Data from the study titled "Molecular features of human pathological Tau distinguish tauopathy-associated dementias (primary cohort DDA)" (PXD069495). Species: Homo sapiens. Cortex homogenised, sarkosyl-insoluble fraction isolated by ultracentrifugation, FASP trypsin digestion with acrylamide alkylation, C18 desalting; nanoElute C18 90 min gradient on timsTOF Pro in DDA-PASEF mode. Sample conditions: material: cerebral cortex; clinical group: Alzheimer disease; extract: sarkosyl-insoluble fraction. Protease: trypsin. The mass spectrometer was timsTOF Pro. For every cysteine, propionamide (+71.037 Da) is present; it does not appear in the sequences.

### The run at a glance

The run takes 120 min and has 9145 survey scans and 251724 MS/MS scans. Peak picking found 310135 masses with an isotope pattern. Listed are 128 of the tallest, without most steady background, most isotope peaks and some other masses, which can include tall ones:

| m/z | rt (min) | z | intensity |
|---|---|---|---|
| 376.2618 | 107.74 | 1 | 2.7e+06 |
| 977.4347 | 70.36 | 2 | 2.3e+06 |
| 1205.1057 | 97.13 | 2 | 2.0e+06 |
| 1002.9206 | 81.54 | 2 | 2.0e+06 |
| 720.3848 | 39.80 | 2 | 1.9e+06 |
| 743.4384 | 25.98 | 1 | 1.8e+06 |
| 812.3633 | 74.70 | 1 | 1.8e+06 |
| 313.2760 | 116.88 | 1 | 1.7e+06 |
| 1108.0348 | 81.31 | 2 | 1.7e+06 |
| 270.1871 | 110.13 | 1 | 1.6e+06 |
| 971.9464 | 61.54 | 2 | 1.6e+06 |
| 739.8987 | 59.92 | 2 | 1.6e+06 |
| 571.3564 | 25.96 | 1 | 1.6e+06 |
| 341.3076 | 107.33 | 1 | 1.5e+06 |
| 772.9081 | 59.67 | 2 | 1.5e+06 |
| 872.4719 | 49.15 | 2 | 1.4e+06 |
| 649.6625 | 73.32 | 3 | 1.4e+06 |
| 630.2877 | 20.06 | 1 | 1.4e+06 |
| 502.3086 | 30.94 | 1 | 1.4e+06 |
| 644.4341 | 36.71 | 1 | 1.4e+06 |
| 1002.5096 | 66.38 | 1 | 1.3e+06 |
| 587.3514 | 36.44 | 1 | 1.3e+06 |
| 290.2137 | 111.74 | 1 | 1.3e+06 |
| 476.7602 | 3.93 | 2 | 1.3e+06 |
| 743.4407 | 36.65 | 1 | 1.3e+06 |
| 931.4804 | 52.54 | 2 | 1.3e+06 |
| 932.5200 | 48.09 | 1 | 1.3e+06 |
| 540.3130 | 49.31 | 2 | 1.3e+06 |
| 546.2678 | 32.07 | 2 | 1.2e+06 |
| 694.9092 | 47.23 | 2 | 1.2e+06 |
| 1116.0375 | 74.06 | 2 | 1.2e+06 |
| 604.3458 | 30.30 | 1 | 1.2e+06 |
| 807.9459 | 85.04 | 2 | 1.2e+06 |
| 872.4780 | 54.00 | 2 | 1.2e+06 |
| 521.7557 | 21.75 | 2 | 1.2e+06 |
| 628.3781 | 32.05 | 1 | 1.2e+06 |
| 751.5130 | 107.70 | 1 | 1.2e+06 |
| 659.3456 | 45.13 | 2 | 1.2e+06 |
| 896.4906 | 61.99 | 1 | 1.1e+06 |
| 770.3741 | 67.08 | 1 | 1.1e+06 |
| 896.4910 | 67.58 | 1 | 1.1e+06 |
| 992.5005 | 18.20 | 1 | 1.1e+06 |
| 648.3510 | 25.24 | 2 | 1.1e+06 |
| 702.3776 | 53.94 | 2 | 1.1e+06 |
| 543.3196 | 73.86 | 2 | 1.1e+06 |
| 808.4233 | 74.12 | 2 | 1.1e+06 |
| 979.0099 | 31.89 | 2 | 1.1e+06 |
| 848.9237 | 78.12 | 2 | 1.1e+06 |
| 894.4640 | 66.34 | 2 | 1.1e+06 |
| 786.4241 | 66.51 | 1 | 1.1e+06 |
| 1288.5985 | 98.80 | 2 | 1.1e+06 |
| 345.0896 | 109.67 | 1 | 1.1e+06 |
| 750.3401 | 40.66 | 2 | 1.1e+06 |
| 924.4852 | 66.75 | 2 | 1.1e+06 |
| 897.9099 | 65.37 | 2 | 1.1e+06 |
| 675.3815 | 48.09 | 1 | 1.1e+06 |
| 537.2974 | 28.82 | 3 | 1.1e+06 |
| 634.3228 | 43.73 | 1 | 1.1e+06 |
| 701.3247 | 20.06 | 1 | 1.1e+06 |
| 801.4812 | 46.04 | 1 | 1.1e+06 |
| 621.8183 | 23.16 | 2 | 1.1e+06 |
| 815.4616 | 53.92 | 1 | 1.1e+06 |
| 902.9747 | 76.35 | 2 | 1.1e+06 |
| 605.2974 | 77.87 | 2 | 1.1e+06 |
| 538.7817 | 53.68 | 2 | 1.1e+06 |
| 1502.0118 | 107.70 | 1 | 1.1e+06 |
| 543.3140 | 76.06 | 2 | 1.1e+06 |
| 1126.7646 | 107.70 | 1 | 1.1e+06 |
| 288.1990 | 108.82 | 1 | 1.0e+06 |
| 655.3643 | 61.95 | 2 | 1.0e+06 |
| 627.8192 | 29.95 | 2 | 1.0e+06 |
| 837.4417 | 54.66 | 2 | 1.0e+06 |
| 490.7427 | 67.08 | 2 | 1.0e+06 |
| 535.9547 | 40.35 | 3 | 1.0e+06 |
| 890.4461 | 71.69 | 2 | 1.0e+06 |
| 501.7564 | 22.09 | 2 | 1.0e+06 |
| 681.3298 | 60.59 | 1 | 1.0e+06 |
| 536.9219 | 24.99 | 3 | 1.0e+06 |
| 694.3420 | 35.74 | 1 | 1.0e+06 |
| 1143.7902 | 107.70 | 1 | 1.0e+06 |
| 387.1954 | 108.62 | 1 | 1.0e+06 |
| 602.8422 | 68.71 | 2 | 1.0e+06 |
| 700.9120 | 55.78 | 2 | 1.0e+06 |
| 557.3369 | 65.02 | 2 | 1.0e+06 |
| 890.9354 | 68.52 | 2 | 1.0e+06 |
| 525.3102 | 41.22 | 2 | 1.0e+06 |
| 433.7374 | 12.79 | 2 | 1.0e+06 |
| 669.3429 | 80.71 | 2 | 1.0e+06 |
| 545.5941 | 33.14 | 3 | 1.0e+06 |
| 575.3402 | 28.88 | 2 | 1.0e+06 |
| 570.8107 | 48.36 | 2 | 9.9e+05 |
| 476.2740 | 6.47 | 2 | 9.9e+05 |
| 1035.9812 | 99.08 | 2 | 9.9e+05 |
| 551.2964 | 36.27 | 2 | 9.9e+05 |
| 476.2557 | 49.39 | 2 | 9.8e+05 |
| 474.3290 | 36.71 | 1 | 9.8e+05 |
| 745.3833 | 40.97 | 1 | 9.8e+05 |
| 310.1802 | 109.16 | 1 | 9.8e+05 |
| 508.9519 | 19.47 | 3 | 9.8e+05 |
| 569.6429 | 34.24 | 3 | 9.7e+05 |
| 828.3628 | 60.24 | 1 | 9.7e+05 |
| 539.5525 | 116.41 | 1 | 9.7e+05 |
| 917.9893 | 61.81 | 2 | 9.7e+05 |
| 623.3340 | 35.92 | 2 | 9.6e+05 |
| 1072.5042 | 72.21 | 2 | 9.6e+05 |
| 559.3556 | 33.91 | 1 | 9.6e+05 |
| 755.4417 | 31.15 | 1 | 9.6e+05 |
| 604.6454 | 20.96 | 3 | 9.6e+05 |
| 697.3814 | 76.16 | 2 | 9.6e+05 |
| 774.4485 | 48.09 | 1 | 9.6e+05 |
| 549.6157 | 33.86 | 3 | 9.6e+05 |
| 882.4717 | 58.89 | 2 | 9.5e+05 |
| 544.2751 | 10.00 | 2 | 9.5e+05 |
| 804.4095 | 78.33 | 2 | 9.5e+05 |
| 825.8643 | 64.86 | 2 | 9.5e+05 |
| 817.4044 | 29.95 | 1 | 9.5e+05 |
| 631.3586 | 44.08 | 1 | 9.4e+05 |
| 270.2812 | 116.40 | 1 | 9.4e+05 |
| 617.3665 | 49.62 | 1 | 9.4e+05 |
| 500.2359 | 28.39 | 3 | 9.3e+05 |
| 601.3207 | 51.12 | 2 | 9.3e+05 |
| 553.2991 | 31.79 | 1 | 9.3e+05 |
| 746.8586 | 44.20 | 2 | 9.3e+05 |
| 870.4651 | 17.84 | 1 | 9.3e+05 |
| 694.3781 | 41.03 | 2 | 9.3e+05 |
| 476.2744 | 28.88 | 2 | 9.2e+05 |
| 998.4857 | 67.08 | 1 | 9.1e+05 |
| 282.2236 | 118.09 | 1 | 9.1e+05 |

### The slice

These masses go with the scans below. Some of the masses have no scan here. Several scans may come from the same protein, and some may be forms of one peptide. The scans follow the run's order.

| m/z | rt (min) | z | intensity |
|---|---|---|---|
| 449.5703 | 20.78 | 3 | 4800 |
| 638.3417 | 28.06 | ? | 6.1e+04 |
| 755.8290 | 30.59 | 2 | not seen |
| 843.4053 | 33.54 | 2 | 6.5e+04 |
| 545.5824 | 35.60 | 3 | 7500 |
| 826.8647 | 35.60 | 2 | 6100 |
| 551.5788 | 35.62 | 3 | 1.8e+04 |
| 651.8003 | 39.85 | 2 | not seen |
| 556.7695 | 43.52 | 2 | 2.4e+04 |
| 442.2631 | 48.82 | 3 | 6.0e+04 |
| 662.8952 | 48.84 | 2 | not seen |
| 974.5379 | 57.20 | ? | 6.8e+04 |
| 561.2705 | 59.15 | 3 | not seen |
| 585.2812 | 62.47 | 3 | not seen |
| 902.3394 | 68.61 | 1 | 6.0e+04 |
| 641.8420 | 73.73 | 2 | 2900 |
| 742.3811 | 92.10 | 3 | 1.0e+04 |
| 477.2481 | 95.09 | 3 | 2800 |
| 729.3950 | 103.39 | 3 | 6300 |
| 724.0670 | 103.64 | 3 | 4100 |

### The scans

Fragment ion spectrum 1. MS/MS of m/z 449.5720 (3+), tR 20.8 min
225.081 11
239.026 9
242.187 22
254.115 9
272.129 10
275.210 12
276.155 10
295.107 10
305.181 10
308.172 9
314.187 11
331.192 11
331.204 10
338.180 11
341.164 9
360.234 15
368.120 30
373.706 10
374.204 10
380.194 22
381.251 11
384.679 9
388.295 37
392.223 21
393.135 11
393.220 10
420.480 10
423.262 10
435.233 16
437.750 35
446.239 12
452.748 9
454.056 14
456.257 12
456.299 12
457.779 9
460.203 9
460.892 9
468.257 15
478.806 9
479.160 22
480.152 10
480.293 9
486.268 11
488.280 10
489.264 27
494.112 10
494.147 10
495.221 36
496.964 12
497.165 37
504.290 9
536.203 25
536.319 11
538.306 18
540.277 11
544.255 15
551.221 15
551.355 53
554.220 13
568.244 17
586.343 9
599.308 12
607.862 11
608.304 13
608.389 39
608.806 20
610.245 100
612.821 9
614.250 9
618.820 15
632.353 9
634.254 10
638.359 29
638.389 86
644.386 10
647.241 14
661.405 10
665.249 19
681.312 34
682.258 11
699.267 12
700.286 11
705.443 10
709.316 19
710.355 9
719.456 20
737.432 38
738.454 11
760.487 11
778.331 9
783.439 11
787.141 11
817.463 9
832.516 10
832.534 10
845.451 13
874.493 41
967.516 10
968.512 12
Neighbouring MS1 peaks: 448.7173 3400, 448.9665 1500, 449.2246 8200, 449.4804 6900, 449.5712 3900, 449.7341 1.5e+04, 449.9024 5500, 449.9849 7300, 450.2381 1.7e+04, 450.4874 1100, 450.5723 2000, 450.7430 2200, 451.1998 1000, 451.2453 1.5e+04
Rank 1: LEHDDVSYLKK (confidence 99%)
Protein: Ganglioside-induced differentiation-associated protein 1-like 1 (GDAP1L1, Q96MZ0)
Fragment annotation: 275.210: y2; 368.120: int HDD; 380.194: b3; 388.295: y3; 495.221: b4; 497.165: int EHDD; 551.355: y4; 608.304: y10-18^2; 608.806: y10-17^2; 610.245: b5; 638.389: y5; 709.316: b6; 719.456: y6-18; 778.331: b7-18; 967.516: y8; 968.512: y8+i

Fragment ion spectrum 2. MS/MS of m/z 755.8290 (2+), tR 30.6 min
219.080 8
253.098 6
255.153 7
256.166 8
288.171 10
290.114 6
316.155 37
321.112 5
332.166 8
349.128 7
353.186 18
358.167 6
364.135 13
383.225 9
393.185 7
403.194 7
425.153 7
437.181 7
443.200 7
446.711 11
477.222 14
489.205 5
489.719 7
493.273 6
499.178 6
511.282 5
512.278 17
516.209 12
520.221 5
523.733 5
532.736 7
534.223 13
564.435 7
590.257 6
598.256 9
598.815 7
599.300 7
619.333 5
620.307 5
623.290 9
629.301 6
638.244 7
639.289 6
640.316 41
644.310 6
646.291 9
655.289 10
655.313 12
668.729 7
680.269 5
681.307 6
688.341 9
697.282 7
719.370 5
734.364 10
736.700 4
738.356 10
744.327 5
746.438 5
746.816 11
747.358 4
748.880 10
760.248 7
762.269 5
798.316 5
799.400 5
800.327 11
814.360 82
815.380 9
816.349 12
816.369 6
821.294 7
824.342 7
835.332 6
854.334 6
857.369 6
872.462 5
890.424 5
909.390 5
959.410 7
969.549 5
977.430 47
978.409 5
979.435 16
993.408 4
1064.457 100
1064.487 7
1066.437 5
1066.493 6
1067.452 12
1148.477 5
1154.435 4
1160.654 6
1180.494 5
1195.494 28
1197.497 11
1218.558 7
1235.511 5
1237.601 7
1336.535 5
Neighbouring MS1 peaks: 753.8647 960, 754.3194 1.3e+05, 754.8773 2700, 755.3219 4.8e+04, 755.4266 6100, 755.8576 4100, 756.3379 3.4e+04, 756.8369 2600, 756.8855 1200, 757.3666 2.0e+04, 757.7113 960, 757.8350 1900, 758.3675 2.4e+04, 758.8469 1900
Rank 1: SDLMSYCEQHAR (confidence 99%)
Protein: Guanine nucleotide-binding protein G(I)/G(S)/G(O) subunit gamma-7 (GNG7, O60262)
Fragment annotation: 219.080: int MS; 316.155: b3; 332.166: int LMS; 425.153: int SYC; 511.282: y4; 516.209: b5-18; 523.733: y8-18^2; 532.736: y8^2; 534.223: b5; 598.256: y9^2; 623.290: y5-17; 640.316: y5; 646.291: y10-17^2; 697.282: b6; 746.816: prec-18^2; 814.360: y6; 959.410: y7-18; 977.430: y7; 1064.457: y8; 1195.494: y9; 1336.535: b11

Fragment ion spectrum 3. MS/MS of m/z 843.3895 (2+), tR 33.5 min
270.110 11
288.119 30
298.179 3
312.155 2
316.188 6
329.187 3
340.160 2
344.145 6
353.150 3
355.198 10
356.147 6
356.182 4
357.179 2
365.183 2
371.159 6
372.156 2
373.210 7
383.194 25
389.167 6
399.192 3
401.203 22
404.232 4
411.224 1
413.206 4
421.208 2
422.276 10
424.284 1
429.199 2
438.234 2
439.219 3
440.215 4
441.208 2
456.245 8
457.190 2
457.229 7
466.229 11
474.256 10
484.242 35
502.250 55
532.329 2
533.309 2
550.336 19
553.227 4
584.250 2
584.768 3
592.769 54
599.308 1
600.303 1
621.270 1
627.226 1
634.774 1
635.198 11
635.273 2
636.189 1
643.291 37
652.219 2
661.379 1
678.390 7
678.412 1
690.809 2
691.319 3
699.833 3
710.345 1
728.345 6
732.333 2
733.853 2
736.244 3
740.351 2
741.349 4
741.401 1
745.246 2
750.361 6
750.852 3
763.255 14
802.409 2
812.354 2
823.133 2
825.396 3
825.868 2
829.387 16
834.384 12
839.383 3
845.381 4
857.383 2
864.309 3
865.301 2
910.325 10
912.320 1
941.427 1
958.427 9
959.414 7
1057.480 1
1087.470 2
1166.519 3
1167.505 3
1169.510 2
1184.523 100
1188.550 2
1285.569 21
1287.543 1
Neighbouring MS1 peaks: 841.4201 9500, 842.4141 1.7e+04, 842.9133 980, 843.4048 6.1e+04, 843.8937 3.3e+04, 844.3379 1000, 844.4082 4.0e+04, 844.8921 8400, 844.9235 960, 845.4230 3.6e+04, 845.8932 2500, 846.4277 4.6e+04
Rank 1: unassigned

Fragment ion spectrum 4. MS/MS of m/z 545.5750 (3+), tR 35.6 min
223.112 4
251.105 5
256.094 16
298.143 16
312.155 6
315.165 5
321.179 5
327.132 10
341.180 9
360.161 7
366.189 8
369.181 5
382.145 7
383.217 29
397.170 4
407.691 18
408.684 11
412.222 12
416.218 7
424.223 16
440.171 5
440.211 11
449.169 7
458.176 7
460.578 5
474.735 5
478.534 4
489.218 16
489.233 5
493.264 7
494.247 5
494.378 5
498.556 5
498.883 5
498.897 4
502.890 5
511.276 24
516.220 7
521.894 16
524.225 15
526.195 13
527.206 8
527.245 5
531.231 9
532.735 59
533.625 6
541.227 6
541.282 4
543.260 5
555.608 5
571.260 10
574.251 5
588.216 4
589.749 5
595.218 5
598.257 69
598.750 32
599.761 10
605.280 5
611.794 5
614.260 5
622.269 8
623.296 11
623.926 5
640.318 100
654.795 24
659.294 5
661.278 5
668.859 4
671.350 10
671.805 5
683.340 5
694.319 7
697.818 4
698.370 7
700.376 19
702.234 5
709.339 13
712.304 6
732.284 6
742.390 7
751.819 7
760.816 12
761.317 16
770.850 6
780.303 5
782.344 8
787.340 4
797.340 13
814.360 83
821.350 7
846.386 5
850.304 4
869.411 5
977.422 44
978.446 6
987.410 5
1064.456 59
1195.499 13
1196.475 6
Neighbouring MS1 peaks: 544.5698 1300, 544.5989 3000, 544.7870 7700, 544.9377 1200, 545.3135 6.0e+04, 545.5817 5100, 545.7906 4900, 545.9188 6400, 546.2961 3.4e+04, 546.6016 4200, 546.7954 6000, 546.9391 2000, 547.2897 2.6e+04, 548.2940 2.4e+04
Against scan 2, the neutral mass is about 124.06 Da heavier. Recurring here: scan 2's y4, y5, y6, y7, y8, y8^2, y9 and y9^2. Moved by the same mass: scan 2's b3 to 440.211 (b5 here), b6 to 821.350 (b8 here).
Rank 1: AAS[Dehydrated]DLMSYCEQHAR (confidence 70%); or AASD[Dehydrated]LMSYCEQHAR (confidence 20%)
Localization is not certain.
Protein: Guanine nucleotide-binding protein G(I)/G(S)/G(O) subunit gamma-7 (GNG7, O60262)
Fragment annotation (best match): 251.105: int SY; 256.094: int AS[Dehydrated]D; 298.143: int S[Dehydrated]DL; 327.132: b4; 360.161: int DLM; 366.189: y3-17; 369.181: int AS[Dehydrated]DL; 382.145: int MSY; 383.217: y3; 407.691: y6^2; 412.222: a5; 440.211: b5; 489.218: y7^2; 493.264: y4-18; 494.247: y4-17; 511.276: y4; 521.894: y13^3; 524.225: y8-17^2; 532.735: y8^2; 543.260: a6; 571.260: b6; 589.749: y9-17^2; 595.218: int YCEQ; 598.257: y9^2; 623.296: y5-17; 640.318: y5; 654.795: y10^2; 712.304: y11^2; 782.344: y13^2; 797.340: y6-17; 814.360: y6; 821.350: b8; 977.422: y7; 1064.456: y8; 1195.499: y9

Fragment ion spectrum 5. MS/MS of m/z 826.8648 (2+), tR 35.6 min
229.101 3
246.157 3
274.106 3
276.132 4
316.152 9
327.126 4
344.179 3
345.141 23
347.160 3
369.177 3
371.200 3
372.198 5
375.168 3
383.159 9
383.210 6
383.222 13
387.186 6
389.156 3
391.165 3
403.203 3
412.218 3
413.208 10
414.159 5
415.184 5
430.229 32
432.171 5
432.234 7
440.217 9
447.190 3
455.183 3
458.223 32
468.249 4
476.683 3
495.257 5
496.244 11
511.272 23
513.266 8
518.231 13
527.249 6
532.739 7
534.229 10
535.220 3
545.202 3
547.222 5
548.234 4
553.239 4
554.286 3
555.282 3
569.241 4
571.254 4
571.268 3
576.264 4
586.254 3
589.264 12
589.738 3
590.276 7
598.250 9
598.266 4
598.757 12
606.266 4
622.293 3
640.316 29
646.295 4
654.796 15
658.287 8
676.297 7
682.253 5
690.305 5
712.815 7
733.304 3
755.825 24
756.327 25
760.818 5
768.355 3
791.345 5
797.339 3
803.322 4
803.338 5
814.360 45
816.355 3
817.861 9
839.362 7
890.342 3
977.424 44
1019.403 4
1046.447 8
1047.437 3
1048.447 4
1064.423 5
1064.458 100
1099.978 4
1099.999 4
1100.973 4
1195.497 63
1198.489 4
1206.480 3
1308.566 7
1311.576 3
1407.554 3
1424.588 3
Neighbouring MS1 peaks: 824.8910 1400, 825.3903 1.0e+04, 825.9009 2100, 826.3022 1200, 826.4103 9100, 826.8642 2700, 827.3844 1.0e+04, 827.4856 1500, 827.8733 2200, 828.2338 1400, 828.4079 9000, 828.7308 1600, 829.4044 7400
Compared with scan 2, this peptide measures about 142.07 Da heavier. The peaks in common include scan 2's y4, y5, y6, y7, y8, y8^2, y9 and y9^2. Moved by the same mass: that scan's b3 to 458.223 (b5 here), b5 to 676.297 (b7 here), b6 to 839.362 (b8 here).
Rank 1: AASDLMSYCEQHAR (confidence 99%)
Protein: Guanine nucleotide-binding protein G(I)/G(S)/G(O) subunit gamma-7 (GNG7, O60262)
Fragment annotation: 246.157: y2; 316.152: int SDL; 327.126: b4-18; 345.141: b4; 383.210: y3; 387.186: int ASDL; 430.229: a5; 440.217: b5-18; 447.190: int SDLM; 458.223: b5; 511.272: y4; 532.739: y8^2; 571.254: b6-18; 589.264: b6; 589.738: y9-17^2; 598.250: y9^2; 598.757: y9^2+i; 640.316: y5; 654.796: y10^2; 658.287: b7-18; 676.297: b7; 755.825: y12^2; 756.327: y12^2+i; 791.345: y13^2; 797.339: y6-17; 814.360: y6; 817.861: prec-18^2; 839.362: b8; 977.424: y7; 1046.447: y8-18; 1047.437: y8-17; 1048.447: y8-17+i; 1064.458: y8; 1195.497: y9; 1308.566: y10; 1407.554: b12

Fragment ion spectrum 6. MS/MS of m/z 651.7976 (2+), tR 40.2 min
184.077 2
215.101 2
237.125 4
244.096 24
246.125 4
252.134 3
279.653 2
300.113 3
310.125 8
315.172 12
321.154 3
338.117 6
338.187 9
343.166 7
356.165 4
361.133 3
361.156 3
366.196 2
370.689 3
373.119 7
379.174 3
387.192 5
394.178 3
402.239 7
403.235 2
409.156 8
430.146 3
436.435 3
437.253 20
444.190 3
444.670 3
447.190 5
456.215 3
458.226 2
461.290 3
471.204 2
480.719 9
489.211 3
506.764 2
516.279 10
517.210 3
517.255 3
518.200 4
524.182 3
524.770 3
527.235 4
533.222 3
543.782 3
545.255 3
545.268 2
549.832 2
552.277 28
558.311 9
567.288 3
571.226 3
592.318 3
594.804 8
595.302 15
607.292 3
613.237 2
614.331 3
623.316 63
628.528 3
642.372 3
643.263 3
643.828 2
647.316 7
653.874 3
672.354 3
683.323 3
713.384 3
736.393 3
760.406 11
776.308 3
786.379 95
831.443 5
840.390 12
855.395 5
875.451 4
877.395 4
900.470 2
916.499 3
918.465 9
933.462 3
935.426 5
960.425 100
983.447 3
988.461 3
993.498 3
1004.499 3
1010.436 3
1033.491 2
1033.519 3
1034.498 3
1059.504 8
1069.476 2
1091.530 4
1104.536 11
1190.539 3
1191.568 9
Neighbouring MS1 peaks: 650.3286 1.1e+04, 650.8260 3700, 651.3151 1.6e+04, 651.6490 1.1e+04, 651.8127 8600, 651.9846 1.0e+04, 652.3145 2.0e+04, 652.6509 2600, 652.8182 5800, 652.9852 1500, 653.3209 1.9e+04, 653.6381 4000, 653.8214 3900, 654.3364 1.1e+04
Rank 1: AGDVCYADVYR (confidence 99%)
Protein: Serine/arginine-rich splicing factor 1 (SRSF1, Q07955)
Fragment annotation: 244.096: b3; 310.125: int CY-28; 321.154: y2-17; 338.117: int CY; 338.187: y2; 343.166: b4; 409.156: int CYA; 437.253: y3; 480.719: y7^2; 517.210: b5; 524.182: int CYAD; 552.277: y4; 623.316: y5; 786.379: y6; 960.425: y7; 1059.504: y8

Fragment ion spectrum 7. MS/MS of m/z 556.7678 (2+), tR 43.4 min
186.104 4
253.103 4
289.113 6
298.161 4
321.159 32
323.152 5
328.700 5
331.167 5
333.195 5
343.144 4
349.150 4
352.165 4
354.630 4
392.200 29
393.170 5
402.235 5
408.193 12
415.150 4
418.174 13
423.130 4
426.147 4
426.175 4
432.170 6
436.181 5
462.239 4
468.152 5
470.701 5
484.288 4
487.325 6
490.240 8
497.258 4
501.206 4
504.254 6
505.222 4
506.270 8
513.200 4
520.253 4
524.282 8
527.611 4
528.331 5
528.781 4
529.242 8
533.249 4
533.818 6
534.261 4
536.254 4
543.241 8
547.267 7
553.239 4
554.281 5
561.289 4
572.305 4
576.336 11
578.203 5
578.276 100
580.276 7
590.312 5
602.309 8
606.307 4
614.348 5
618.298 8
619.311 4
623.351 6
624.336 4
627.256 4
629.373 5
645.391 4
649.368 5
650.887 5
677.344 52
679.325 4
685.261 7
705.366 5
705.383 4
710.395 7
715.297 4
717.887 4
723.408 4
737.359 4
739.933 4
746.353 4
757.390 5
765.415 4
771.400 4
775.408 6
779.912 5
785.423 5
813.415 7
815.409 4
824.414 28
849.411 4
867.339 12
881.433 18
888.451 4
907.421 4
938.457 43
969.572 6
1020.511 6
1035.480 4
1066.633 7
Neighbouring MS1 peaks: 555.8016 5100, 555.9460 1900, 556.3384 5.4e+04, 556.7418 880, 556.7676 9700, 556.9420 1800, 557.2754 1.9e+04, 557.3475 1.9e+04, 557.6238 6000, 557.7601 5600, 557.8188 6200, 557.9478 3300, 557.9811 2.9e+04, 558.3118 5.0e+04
Rank 1: SSGGFVWACK (confidence 99%)
Protein: Isocitrate dehydrogenase [NADP], mitochondrial (IDH2, P48735)
Fragment annotation: 289.113: b4; 321.159: y2; 349.150: int SGGF; 392.200: y3; 418.174: b5-18; 432.170: int WAC; 436.181: b5; 578.276: y4; 677.344: y5; 824.414: y6; 881.433: y7; 938.457: y8

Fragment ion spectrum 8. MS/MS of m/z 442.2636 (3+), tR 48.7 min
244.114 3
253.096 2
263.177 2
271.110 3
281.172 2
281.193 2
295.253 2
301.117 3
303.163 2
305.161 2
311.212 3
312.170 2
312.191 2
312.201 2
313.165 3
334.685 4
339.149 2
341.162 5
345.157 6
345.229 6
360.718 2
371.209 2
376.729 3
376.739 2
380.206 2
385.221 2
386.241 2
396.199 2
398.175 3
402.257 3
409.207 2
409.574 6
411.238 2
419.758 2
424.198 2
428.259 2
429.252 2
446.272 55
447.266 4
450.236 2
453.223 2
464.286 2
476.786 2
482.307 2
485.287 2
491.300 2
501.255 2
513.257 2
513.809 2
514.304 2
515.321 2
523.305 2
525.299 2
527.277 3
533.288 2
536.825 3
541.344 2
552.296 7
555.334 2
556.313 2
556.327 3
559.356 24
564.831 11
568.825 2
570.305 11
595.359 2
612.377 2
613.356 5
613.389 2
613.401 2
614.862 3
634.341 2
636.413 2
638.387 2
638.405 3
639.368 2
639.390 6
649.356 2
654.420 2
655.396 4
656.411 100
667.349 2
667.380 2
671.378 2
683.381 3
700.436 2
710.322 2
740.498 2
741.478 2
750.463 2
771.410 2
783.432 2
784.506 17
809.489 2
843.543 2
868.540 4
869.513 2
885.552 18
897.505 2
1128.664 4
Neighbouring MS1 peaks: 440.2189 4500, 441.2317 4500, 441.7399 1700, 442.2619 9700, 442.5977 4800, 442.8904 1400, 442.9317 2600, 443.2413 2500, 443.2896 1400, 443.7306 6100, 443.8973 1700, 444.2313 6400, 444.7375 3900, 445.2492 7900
Rank 1: VPGWTKPITIGR (confidence 99%)
Protein: Isocitrate dehydrogenase [NADP], mitochondrial (IDH2, P48735)
Fragment annotation: 312.191: int PIT; 341.162: int PGW; 345.157: int GWT; 345.229: y3; 428.259: y4-18; 429.252: y4-17; 446.272: y4; 541.344: y5-18; 556.313: y10-17^2; 559.356: y5; 564.831: y10^2; 570.305: int PGWTK; 613.356: y11^2; 638.405: y6-18; 639.390: y6-17; 656.411: y6; 784.506: y7; 868.540: y8-17; 885.552: y8; 1128.664: y10

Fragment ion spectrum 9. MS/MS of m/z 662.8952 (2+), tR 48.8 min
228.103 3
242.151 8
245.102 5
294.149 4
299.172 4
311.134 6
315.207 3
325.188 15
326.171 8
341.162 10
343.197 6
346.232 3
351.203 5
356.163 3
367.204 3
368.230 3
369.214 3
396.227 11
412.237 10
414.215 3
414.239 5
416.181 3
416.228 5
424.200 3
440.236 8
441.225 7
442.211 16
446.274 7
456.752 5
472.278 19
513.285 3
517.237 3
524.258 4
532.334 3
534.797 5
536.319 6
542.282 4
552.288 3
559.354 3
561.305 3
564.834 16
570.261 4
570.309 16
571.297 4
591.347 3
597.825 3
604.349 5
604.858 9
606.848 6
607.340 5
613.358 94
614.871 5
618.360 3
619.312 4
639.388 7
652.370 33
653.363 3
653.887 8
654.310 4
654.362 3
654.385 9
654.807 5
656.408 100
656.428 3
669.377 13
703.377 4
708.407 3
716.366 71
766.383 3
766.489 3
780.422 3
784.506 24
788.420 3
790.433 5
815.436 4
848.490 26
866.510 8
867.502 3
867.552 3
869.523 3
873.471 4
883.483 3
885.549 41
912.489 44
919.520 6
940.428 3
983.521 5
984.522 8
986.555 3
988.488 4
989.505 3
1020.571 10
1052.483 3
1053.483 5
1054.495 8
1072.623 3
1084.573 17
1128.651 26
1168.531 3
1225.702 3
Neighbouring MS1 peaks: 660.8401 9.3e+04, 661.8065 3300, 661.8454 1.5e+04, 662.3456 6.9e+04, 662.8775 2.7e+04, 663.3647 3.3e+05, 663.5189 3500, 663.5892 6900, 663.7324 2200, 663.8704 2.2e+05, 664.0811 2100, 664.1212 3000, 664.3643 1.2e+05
Same neutral mass as scan 8, at another charge and at about the same time. Recurring here: that scan's y4, y5, y6, y7, y8, y10, y10^2 and y11^2.
Rank 1: VPGWTKPITIGR (confidence 99%)
Protein: Isocitrate dehydrogenase [NADP], mitochondrial (IDH2, P48735)
Fragment annotation: 341.162: int PGW; 412.237: a4; 416.228: int WTK; 440.236: b4; 442.211: int PGWT; 446.274: y4; 513.285: int WTKP; 536.319: y9^2; 559.354: y5; 564.834: y10^2; 604.349: y11-18^2; 613.358: y11^2; 639.388: y6-17; 653.887: prec-18^2; 654.385: prec-17^2; 656.408: y6; 669.377: b6; 766.489: y7-18; 784.506: y7; 867.552: y8-18; 885.549: y8; 1128.651: y10; 1225.702: y11

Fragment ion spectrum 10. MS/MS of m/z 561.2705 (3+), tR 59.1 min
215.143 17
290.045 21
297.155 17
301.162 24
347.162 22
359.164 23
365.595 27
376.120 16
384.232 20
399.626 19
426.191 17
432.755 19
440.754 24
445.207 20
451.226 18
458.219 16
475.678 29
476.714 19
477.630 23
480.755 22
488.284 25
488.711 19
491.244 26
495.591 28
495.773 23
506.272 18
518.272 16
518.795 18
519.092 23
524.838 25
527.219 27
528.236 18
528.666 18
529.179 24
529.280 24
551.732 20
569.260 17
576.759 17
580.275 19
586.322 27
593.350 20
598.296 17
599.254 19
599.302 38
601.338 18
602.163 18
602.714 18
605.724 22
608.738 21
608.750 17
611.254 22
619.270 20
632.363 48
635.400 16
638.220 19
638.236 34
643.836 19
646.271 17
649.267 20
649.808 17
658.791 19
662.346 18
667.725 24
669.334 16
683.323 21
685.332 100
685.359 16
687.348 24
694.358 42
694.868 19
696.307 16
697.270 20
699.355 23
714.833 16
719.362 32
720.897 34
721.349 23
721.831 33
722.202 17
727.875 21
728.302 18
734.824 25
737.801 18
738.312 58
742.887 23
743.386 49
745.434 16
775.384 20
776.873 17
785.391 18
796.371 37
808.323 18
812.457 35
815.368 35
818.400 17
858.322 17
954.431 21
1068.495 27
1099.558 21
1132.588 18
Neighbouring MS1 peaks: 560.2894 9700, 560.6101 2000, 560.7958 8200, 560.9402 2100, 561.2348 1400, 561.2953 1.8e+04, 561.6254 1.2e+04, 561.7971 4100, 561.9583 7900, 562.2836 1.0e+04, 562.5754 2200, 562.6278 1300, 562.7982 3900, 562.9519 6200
Rank 1: EDGSRPNLQSFFER (confidence 75%); or something else (confidence 25%)
Protein: Ganglioside-induced differentiation-associated protein 1-like 1 (GDAP1L1, Q96MZ0), if the peptide is right
Fragment annotation: 451.226: y3; 527.219: b5-18; 598.296: y4; 685.332: y5; 719.362: y12^2; 738.312: b7-18; 776.873: y13^2; 796.371: y6-17

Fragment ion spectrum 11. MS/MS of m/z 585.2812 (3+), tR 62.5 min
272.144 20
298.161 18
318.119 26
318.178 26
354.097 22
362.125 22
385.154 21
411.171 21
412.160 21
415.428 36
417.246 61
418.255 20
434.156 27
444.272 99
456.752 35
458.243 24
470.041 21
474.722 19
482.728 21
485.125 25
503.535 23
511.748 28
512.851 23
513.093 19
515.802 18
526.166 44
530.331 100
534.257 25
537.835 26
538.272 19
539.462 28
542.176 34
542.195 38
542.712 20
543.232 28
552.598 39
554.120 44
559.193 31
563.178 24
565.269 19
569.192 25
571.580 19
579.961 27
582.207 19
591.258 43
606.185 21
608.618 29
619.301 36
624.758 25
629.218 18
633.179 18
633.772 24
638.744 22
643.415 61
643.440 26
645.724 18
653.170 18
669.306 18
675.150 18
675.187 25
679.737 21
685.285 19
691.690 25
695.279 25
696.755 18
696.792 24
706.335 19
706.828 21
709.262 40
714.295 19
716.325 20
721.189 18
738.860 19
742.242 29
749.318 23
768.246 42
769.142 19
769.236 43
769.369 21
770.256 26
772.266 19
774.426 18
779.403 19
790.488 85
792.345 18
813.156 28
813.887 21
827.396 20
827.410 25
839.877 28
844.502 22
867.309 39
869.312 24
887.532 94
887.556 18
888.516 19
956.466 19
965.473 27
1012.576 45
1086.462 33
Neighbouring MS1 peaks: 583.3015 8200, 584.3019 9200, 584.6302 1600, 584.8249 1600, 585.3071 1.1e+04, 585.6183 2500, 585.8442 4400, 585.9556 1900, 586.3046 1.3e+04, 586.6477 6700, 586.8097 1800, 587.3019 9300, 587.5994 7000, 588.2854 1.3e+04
Rank 1: VKEDENVPFLLVGNK and an iron(III) ion in place of three protons (+52.911 Da), position not fixed by the fragments (confidence 90%)
Protein: Ras-related protein Ral-A (RALA, P11233)
Fragment annotation: 318.178: y3; 417.246: y4; 434.156: b7^2; 444.272: y8^2; 458.243: int NVPF; 530.331: y5; 643.415: y6; 669.306: b11^2; 768.246: b6; 790.488: y7; 867.309: b7; 887.532: y8

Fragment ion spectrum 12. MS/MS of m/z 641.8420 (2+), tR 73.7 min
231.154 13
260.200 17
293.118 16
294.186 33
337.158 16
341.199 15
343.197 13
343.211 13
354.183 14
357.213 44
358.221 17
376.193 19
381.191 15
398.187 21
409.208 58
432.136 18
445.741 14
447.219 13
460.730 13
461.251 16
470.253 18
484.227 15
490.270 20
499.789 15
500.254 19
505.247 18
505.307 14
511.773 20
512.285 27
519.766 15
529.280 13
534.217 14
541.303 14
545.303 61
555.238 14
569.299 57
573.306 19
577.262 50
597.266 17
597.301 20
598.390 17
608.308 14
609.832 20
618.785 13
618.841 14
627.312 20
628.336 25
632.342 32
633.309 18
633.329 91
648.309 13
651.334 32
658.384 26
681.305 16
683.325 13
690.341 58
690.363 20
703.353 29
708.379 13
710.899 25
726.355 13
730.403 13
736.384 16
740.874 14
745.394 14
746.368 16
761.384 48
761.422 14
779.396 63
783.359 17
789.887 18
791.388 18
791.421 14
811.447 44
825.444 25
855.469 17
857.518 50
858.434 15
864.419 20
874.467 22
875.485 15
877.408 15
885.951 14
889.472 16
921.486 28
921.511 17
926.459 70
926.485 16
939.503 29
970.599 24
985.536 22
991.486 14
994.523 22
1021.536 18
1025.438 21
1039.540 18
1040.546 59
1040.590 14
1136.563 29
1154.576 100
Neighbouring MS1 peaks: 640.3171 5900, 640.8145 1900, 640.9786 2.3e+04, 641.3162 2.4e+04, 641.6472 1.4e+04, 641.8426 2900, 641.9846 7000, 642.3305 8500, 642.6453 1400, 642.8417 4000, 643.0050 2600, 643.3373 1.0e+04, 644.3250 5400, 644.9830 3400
Rank 1: KDIFQEIFDK (confidence 99%)
Protein: Isocitrate dehydrogenase [NADP], mitochondrial (IDH2, P48735)
Fragment annotation: 357.213: b3; 381.191: b6^2; 409.208: y3; 632.342: b5; 633.329: prec-17^2; 651.334: y5; 761.384: b6; 779.396: y6; 874.467: b7; 926.459: y7; 1021.536: b8; 1039.540: y8; 1136.563: b9; 1154.576: y9

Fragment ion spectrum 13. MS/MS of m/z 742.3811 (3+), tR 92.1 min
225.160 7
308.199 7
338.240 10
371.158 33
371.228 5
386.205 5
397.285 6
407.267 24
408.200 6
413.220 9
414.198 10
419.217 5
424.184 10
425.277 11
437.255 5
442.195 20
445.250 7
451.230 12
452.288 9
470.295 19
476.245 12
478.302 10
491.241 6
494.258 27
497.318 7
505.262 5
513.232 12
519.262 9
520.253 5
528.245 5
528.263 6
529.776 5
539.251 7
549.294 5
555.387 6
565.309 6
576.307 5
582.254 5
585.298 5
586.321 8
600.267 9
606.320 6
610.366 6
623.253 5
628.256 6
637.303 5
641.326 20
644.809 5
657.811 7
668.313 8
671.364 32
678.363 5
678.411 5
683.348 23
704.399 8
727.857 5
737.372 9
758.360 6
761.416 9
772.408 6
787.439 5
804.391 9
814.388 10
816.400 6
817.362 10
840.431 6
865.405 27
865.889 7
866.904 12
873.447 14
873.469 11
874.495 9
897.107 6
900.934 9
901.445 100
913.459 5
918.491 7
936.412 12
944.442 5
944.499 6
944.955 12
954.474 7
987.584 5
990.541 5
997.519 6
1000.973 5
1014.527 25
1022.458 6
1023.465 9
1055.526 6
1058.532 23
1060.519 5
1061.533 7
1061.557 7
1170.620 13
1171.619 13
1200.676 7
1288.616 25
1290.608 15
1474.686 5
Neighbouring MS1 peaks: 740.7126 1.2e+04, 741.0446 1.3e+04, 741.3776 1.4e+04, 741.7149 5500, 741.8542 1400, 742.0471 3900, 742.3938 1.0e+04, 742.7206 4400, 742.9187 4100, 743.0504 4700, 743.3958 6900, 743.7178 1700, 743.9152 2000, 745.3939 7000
Rank 1: SSLYLLM[Oxidation]ETLNATTPHYVR (confidence 90%)
Protein: Unconventional myosin-Vc (MYO5C, Q9NQX4)
Fragment annotation: 437.255: y3; 529.776: y9^2; 586.321: y10^2; 671.364: y5; 772.408: y6; 873.447: y7; 944.499: y8; 1058.532: y9; 1171.619: y10
Probable co-eluting peptide: SIIGVIPYFPYSK, 2+, precursor 742.42. Ions: 371.228: b4; 470.295: b5; 494.258: y4; 641.326: y5; 804.391: y6; 901.445: y7; 1014.527: y8; 1170.620: y10

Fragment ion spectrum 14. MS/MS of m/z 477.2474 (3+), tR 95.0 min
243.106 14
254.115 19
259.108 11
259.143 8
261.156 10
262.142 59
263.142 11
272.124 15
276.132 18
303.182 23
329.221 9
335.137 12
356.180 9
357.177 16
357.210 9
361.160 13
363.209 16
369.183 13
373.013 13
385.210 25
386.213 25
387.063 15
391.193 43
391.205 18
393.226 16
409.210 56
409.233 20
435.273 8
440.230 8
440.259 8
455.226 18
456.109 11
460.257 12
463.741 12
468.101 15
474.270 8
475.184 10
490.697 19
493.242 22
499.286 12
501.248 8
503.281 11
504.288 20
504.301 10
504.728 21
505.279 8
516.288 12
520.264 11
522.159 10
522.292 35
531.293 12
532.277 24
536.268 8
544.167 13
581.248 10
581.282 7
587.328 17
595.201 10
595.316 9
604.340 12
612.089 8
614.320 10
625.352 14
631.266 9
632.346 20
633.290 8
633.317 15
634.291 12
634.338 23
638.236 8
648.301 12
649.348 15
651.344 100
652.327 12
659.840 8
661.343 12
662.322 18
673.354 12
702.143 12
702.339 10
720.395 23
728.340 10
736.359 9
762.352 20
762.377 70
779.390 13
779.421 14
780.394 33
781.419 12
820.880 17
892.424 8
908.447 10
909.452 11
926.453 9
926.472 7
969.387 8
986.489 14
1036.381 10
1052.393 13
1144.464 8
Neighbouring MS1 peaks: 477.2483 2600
Compared with scan 12, this peptide measures about 147.05 Da heavier. The peaks in common include that scan's y3, y6 and y7. Moved by the same mass: scan 12's b6 to 908.447 (b7 here).
Rank 1: FKDIFQEIFDK (confidence 99%)
Protein: Isocitrate dehydrogenase [NADP], mitochondrial (IDH2, P48735)
Fragment annotation: 259.143: b2-17; 262.142: y2; 363.209: a3; 391.193: b3; 409.210: y3; 455.226: y7-17^2; 463.741: y7^2; 504.288: b4; 522.292: y4; 633.317: y5-18; 651.344: b5; 762.377: b6-17; 779.390: y6; 779.421: b6; 908.447: b7; 909.452: y7-17; 926.453: y7

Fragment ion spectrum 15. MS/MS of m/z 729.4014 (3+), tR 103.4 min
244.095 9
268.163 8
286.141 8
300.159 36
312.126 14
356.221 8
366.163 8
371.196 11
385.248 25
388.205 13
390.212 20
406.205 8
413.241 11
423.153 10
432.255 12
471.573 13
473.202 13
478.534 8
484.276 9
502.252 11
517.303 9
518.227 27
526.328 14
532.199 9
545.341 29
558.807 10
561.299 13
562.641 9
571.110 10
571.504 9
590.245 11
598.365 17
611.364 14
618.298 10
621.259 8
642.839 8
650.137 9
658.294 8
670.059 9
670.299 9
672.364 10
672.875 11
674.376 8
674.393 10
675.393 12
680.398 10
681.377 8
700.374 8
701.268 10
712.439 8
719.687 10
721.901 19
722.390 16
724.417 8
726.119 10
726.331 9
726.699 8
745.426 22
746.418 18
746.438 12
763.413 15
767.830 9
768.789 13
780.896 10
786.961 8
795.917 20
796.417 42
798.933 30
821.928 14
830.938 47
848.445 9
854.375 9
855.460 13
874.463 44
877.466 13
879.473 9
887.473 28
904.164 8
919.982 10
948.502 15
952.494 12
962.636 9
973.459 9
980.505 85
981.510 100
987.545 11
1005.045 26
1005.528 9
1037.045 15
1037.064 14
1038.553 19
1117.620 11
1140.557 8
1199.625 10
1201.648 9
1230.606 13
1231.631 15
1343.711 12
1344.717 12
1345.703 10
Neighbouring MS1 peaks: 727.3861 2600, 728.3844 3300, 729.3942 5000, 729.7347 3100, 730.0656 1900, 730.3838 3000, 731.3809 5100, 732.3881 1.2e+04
Rank 1: ILGELAM[Oxidation]VLDQIEAELEKR (confidence 99%)
Protein: Ganglioside-induced differentiation-associated protein 1-like 1 (GDAP1L1, Q96MZ0)
Fragment annotation: 371.196: int QIE; 385.248: a4; 413.241: b4; 432.255: y3; 526.328: b5; 545.341: y4; 672.364: y11^2; 674.376: y5; 680.398: b7-64; 721.901: y12^2; 745.426: y6; 798.933: y14-64^2; 821.928: y14-18^2; 830.938: y14^2; 874.463: y7; 887.473: y15^2; 948.502: y17-64^2; 980.505: y17^2; 987.545: y8; 1005.045: y18-64^2; 1037.045: y18^2; 1199.625: b11; 1343.711: y11; 1344.717: y11+i

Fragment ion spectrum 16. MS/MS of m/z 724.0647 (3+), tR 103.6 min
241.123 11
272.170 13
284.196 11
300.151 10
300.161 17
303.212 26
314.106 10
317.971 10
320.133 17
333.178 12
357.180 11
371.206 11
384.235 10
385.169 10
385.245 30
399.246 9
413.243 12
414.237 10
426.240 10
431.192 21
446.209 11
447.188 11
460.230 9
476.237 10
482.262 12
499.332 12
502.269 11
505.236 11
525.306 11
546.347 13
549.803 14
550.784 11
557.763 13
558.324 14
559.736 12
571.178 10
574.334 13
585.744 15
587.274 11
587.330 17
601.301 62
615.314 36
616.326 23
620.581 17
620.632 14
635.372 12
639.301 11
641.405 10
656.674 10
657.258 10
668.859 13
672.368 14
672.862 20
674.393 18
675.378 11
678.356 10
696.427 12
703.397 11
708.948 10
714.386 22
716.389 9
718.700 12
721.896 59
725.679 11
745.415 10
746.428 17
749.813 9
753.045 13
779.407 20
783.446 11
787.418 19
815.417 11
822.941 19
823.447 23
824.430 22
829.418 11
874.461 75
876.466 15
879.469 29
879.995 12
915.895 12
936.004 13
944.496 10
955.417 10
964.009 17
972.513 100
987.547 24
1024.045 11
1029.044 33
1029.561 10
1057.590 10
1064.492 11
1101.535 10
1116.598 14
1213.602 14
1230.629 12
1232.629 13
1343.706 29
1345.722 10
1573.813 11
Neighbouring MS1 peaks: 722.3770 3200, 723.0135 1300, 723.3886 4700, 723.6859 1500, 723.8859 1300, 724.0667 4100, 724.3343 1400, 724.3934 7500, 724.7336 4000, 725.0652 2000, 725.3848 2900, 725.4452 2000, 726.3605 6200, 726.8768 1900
Compared with scan 15, the neutral mass is about 16.01 Da lighter. Shared peaks include that scan's b4, y6, y7, y8, y11, y11^2 and y12^2. Shifted by that mass, divided by the ion's charge: that scan's y14^2 to 822.941, y15^2 to 879.469, y17^2 to 972.513, y18^2 to 1029.044.
Rank 1: ILGELAMVLDQIEAELEKR (confidence 99%)
Protein: Ganglioside-induced differentiation-associated protein 1-like 1 (GDAP1L1, Q96MZ0)
Fragment annotation: 284.196: b3; 303.212: y2; 385.245: a4; 413.243: b4; 549.803: y9-17^2; 672.368: y11^2; 674.393: y5; 721.896: y12^2; 745.415: y6; 787.418: y13^2; 822.941: y14^2; 823.447: y14^2+i; 874.461: y7; 879.469: y15^2; 964.009: y17-17^2; 972.513: y17^2; 987.547: y8; 1029.044: y18^2; 1213.602: y10-17; 1230.629: y10; 1343.706: y11; 1573.813: y13

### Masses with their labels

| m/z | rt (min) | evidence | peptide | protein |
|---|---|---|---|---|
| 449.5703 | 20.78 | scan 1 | LEHDDVSYLKK | GDAP1L1 |
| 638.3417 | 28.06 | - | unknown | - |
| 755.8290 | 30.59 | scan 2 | SDLMSYCEQHAR | GNG7 |
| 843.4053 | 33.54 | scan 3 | unknown | - |
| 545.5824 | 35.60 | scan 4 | AAS[Dehydrated]DLMSYCEQHAR (site uncertain) | GNG7 |
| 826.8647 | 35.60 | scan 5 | AASDLMSYCEQHAR | GNG7 |
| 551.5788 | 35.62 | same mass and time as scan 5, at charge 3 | AASDLMSYCEQHAR | GNG7 |
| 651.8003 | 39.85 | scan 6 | AGDVCYADVYR | SRSF1 |
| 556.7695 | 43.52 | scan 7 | SSGGFVWACK | IDH2 |
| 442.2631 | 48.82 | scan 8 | VPGWTKPITIGR | IDH2 |
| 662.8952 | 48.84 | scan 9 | VPGWTKPITIGR | IDH2 |
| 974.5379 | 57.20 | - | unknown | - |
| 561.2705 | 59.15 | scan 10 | EDGSRPNLQSFFER (uncertain) | GDAP1L1, if the peptide is right |
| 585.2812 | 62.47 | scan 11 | VKEDENVPFLLVGNK + an iron(III) ion in place of three protons (+52.911 Da) (site open) | RALA |
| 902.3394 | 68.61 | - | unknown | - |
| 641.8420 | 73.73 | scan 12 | KDIFQEIFDK | IDH2 |
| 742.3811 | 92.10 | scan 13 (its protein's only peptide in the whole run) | SSLYLLM[Oxidation]ETLNATTPHYVR | MYO5C (rests on one peptide) |
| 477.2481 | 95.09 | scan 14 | FKDIFQEIFDK | IDH2 |
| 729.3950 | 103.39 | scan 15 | ILGELAM[Oxidation]VLDQIEAELEKR | GDAP1L1 |
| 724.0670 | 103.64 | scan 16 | ILGELAMVLDQIEAELEKR | GDAP1L1 |

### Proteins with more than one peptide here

- Scans 1, 15 and 16: 2 peptides of Ganglioside-induced differentiation-associated protein 1-like 1 (GDAP1L1, Q96MZ0). These scans cover residues 219-248 of its 367 residues. Scan 10 may belong here too.
- Scans 2, 4 and 5: 2 peptides of Guanine nucleotide-binding protein G(I)/G(S)/G(O) subunit gamma-7 (GNG7, O60262). These scans cover residues 31-44 of its 68 residues.
- Scans 7, 8, 9, 12 and 14: 4 peptides of Isocitrate dehydrogenase [NADP], mitochondrial (IDH2, P48735). These scans cover residues 161-172, 262-272 and 300-309 of its 452 residues.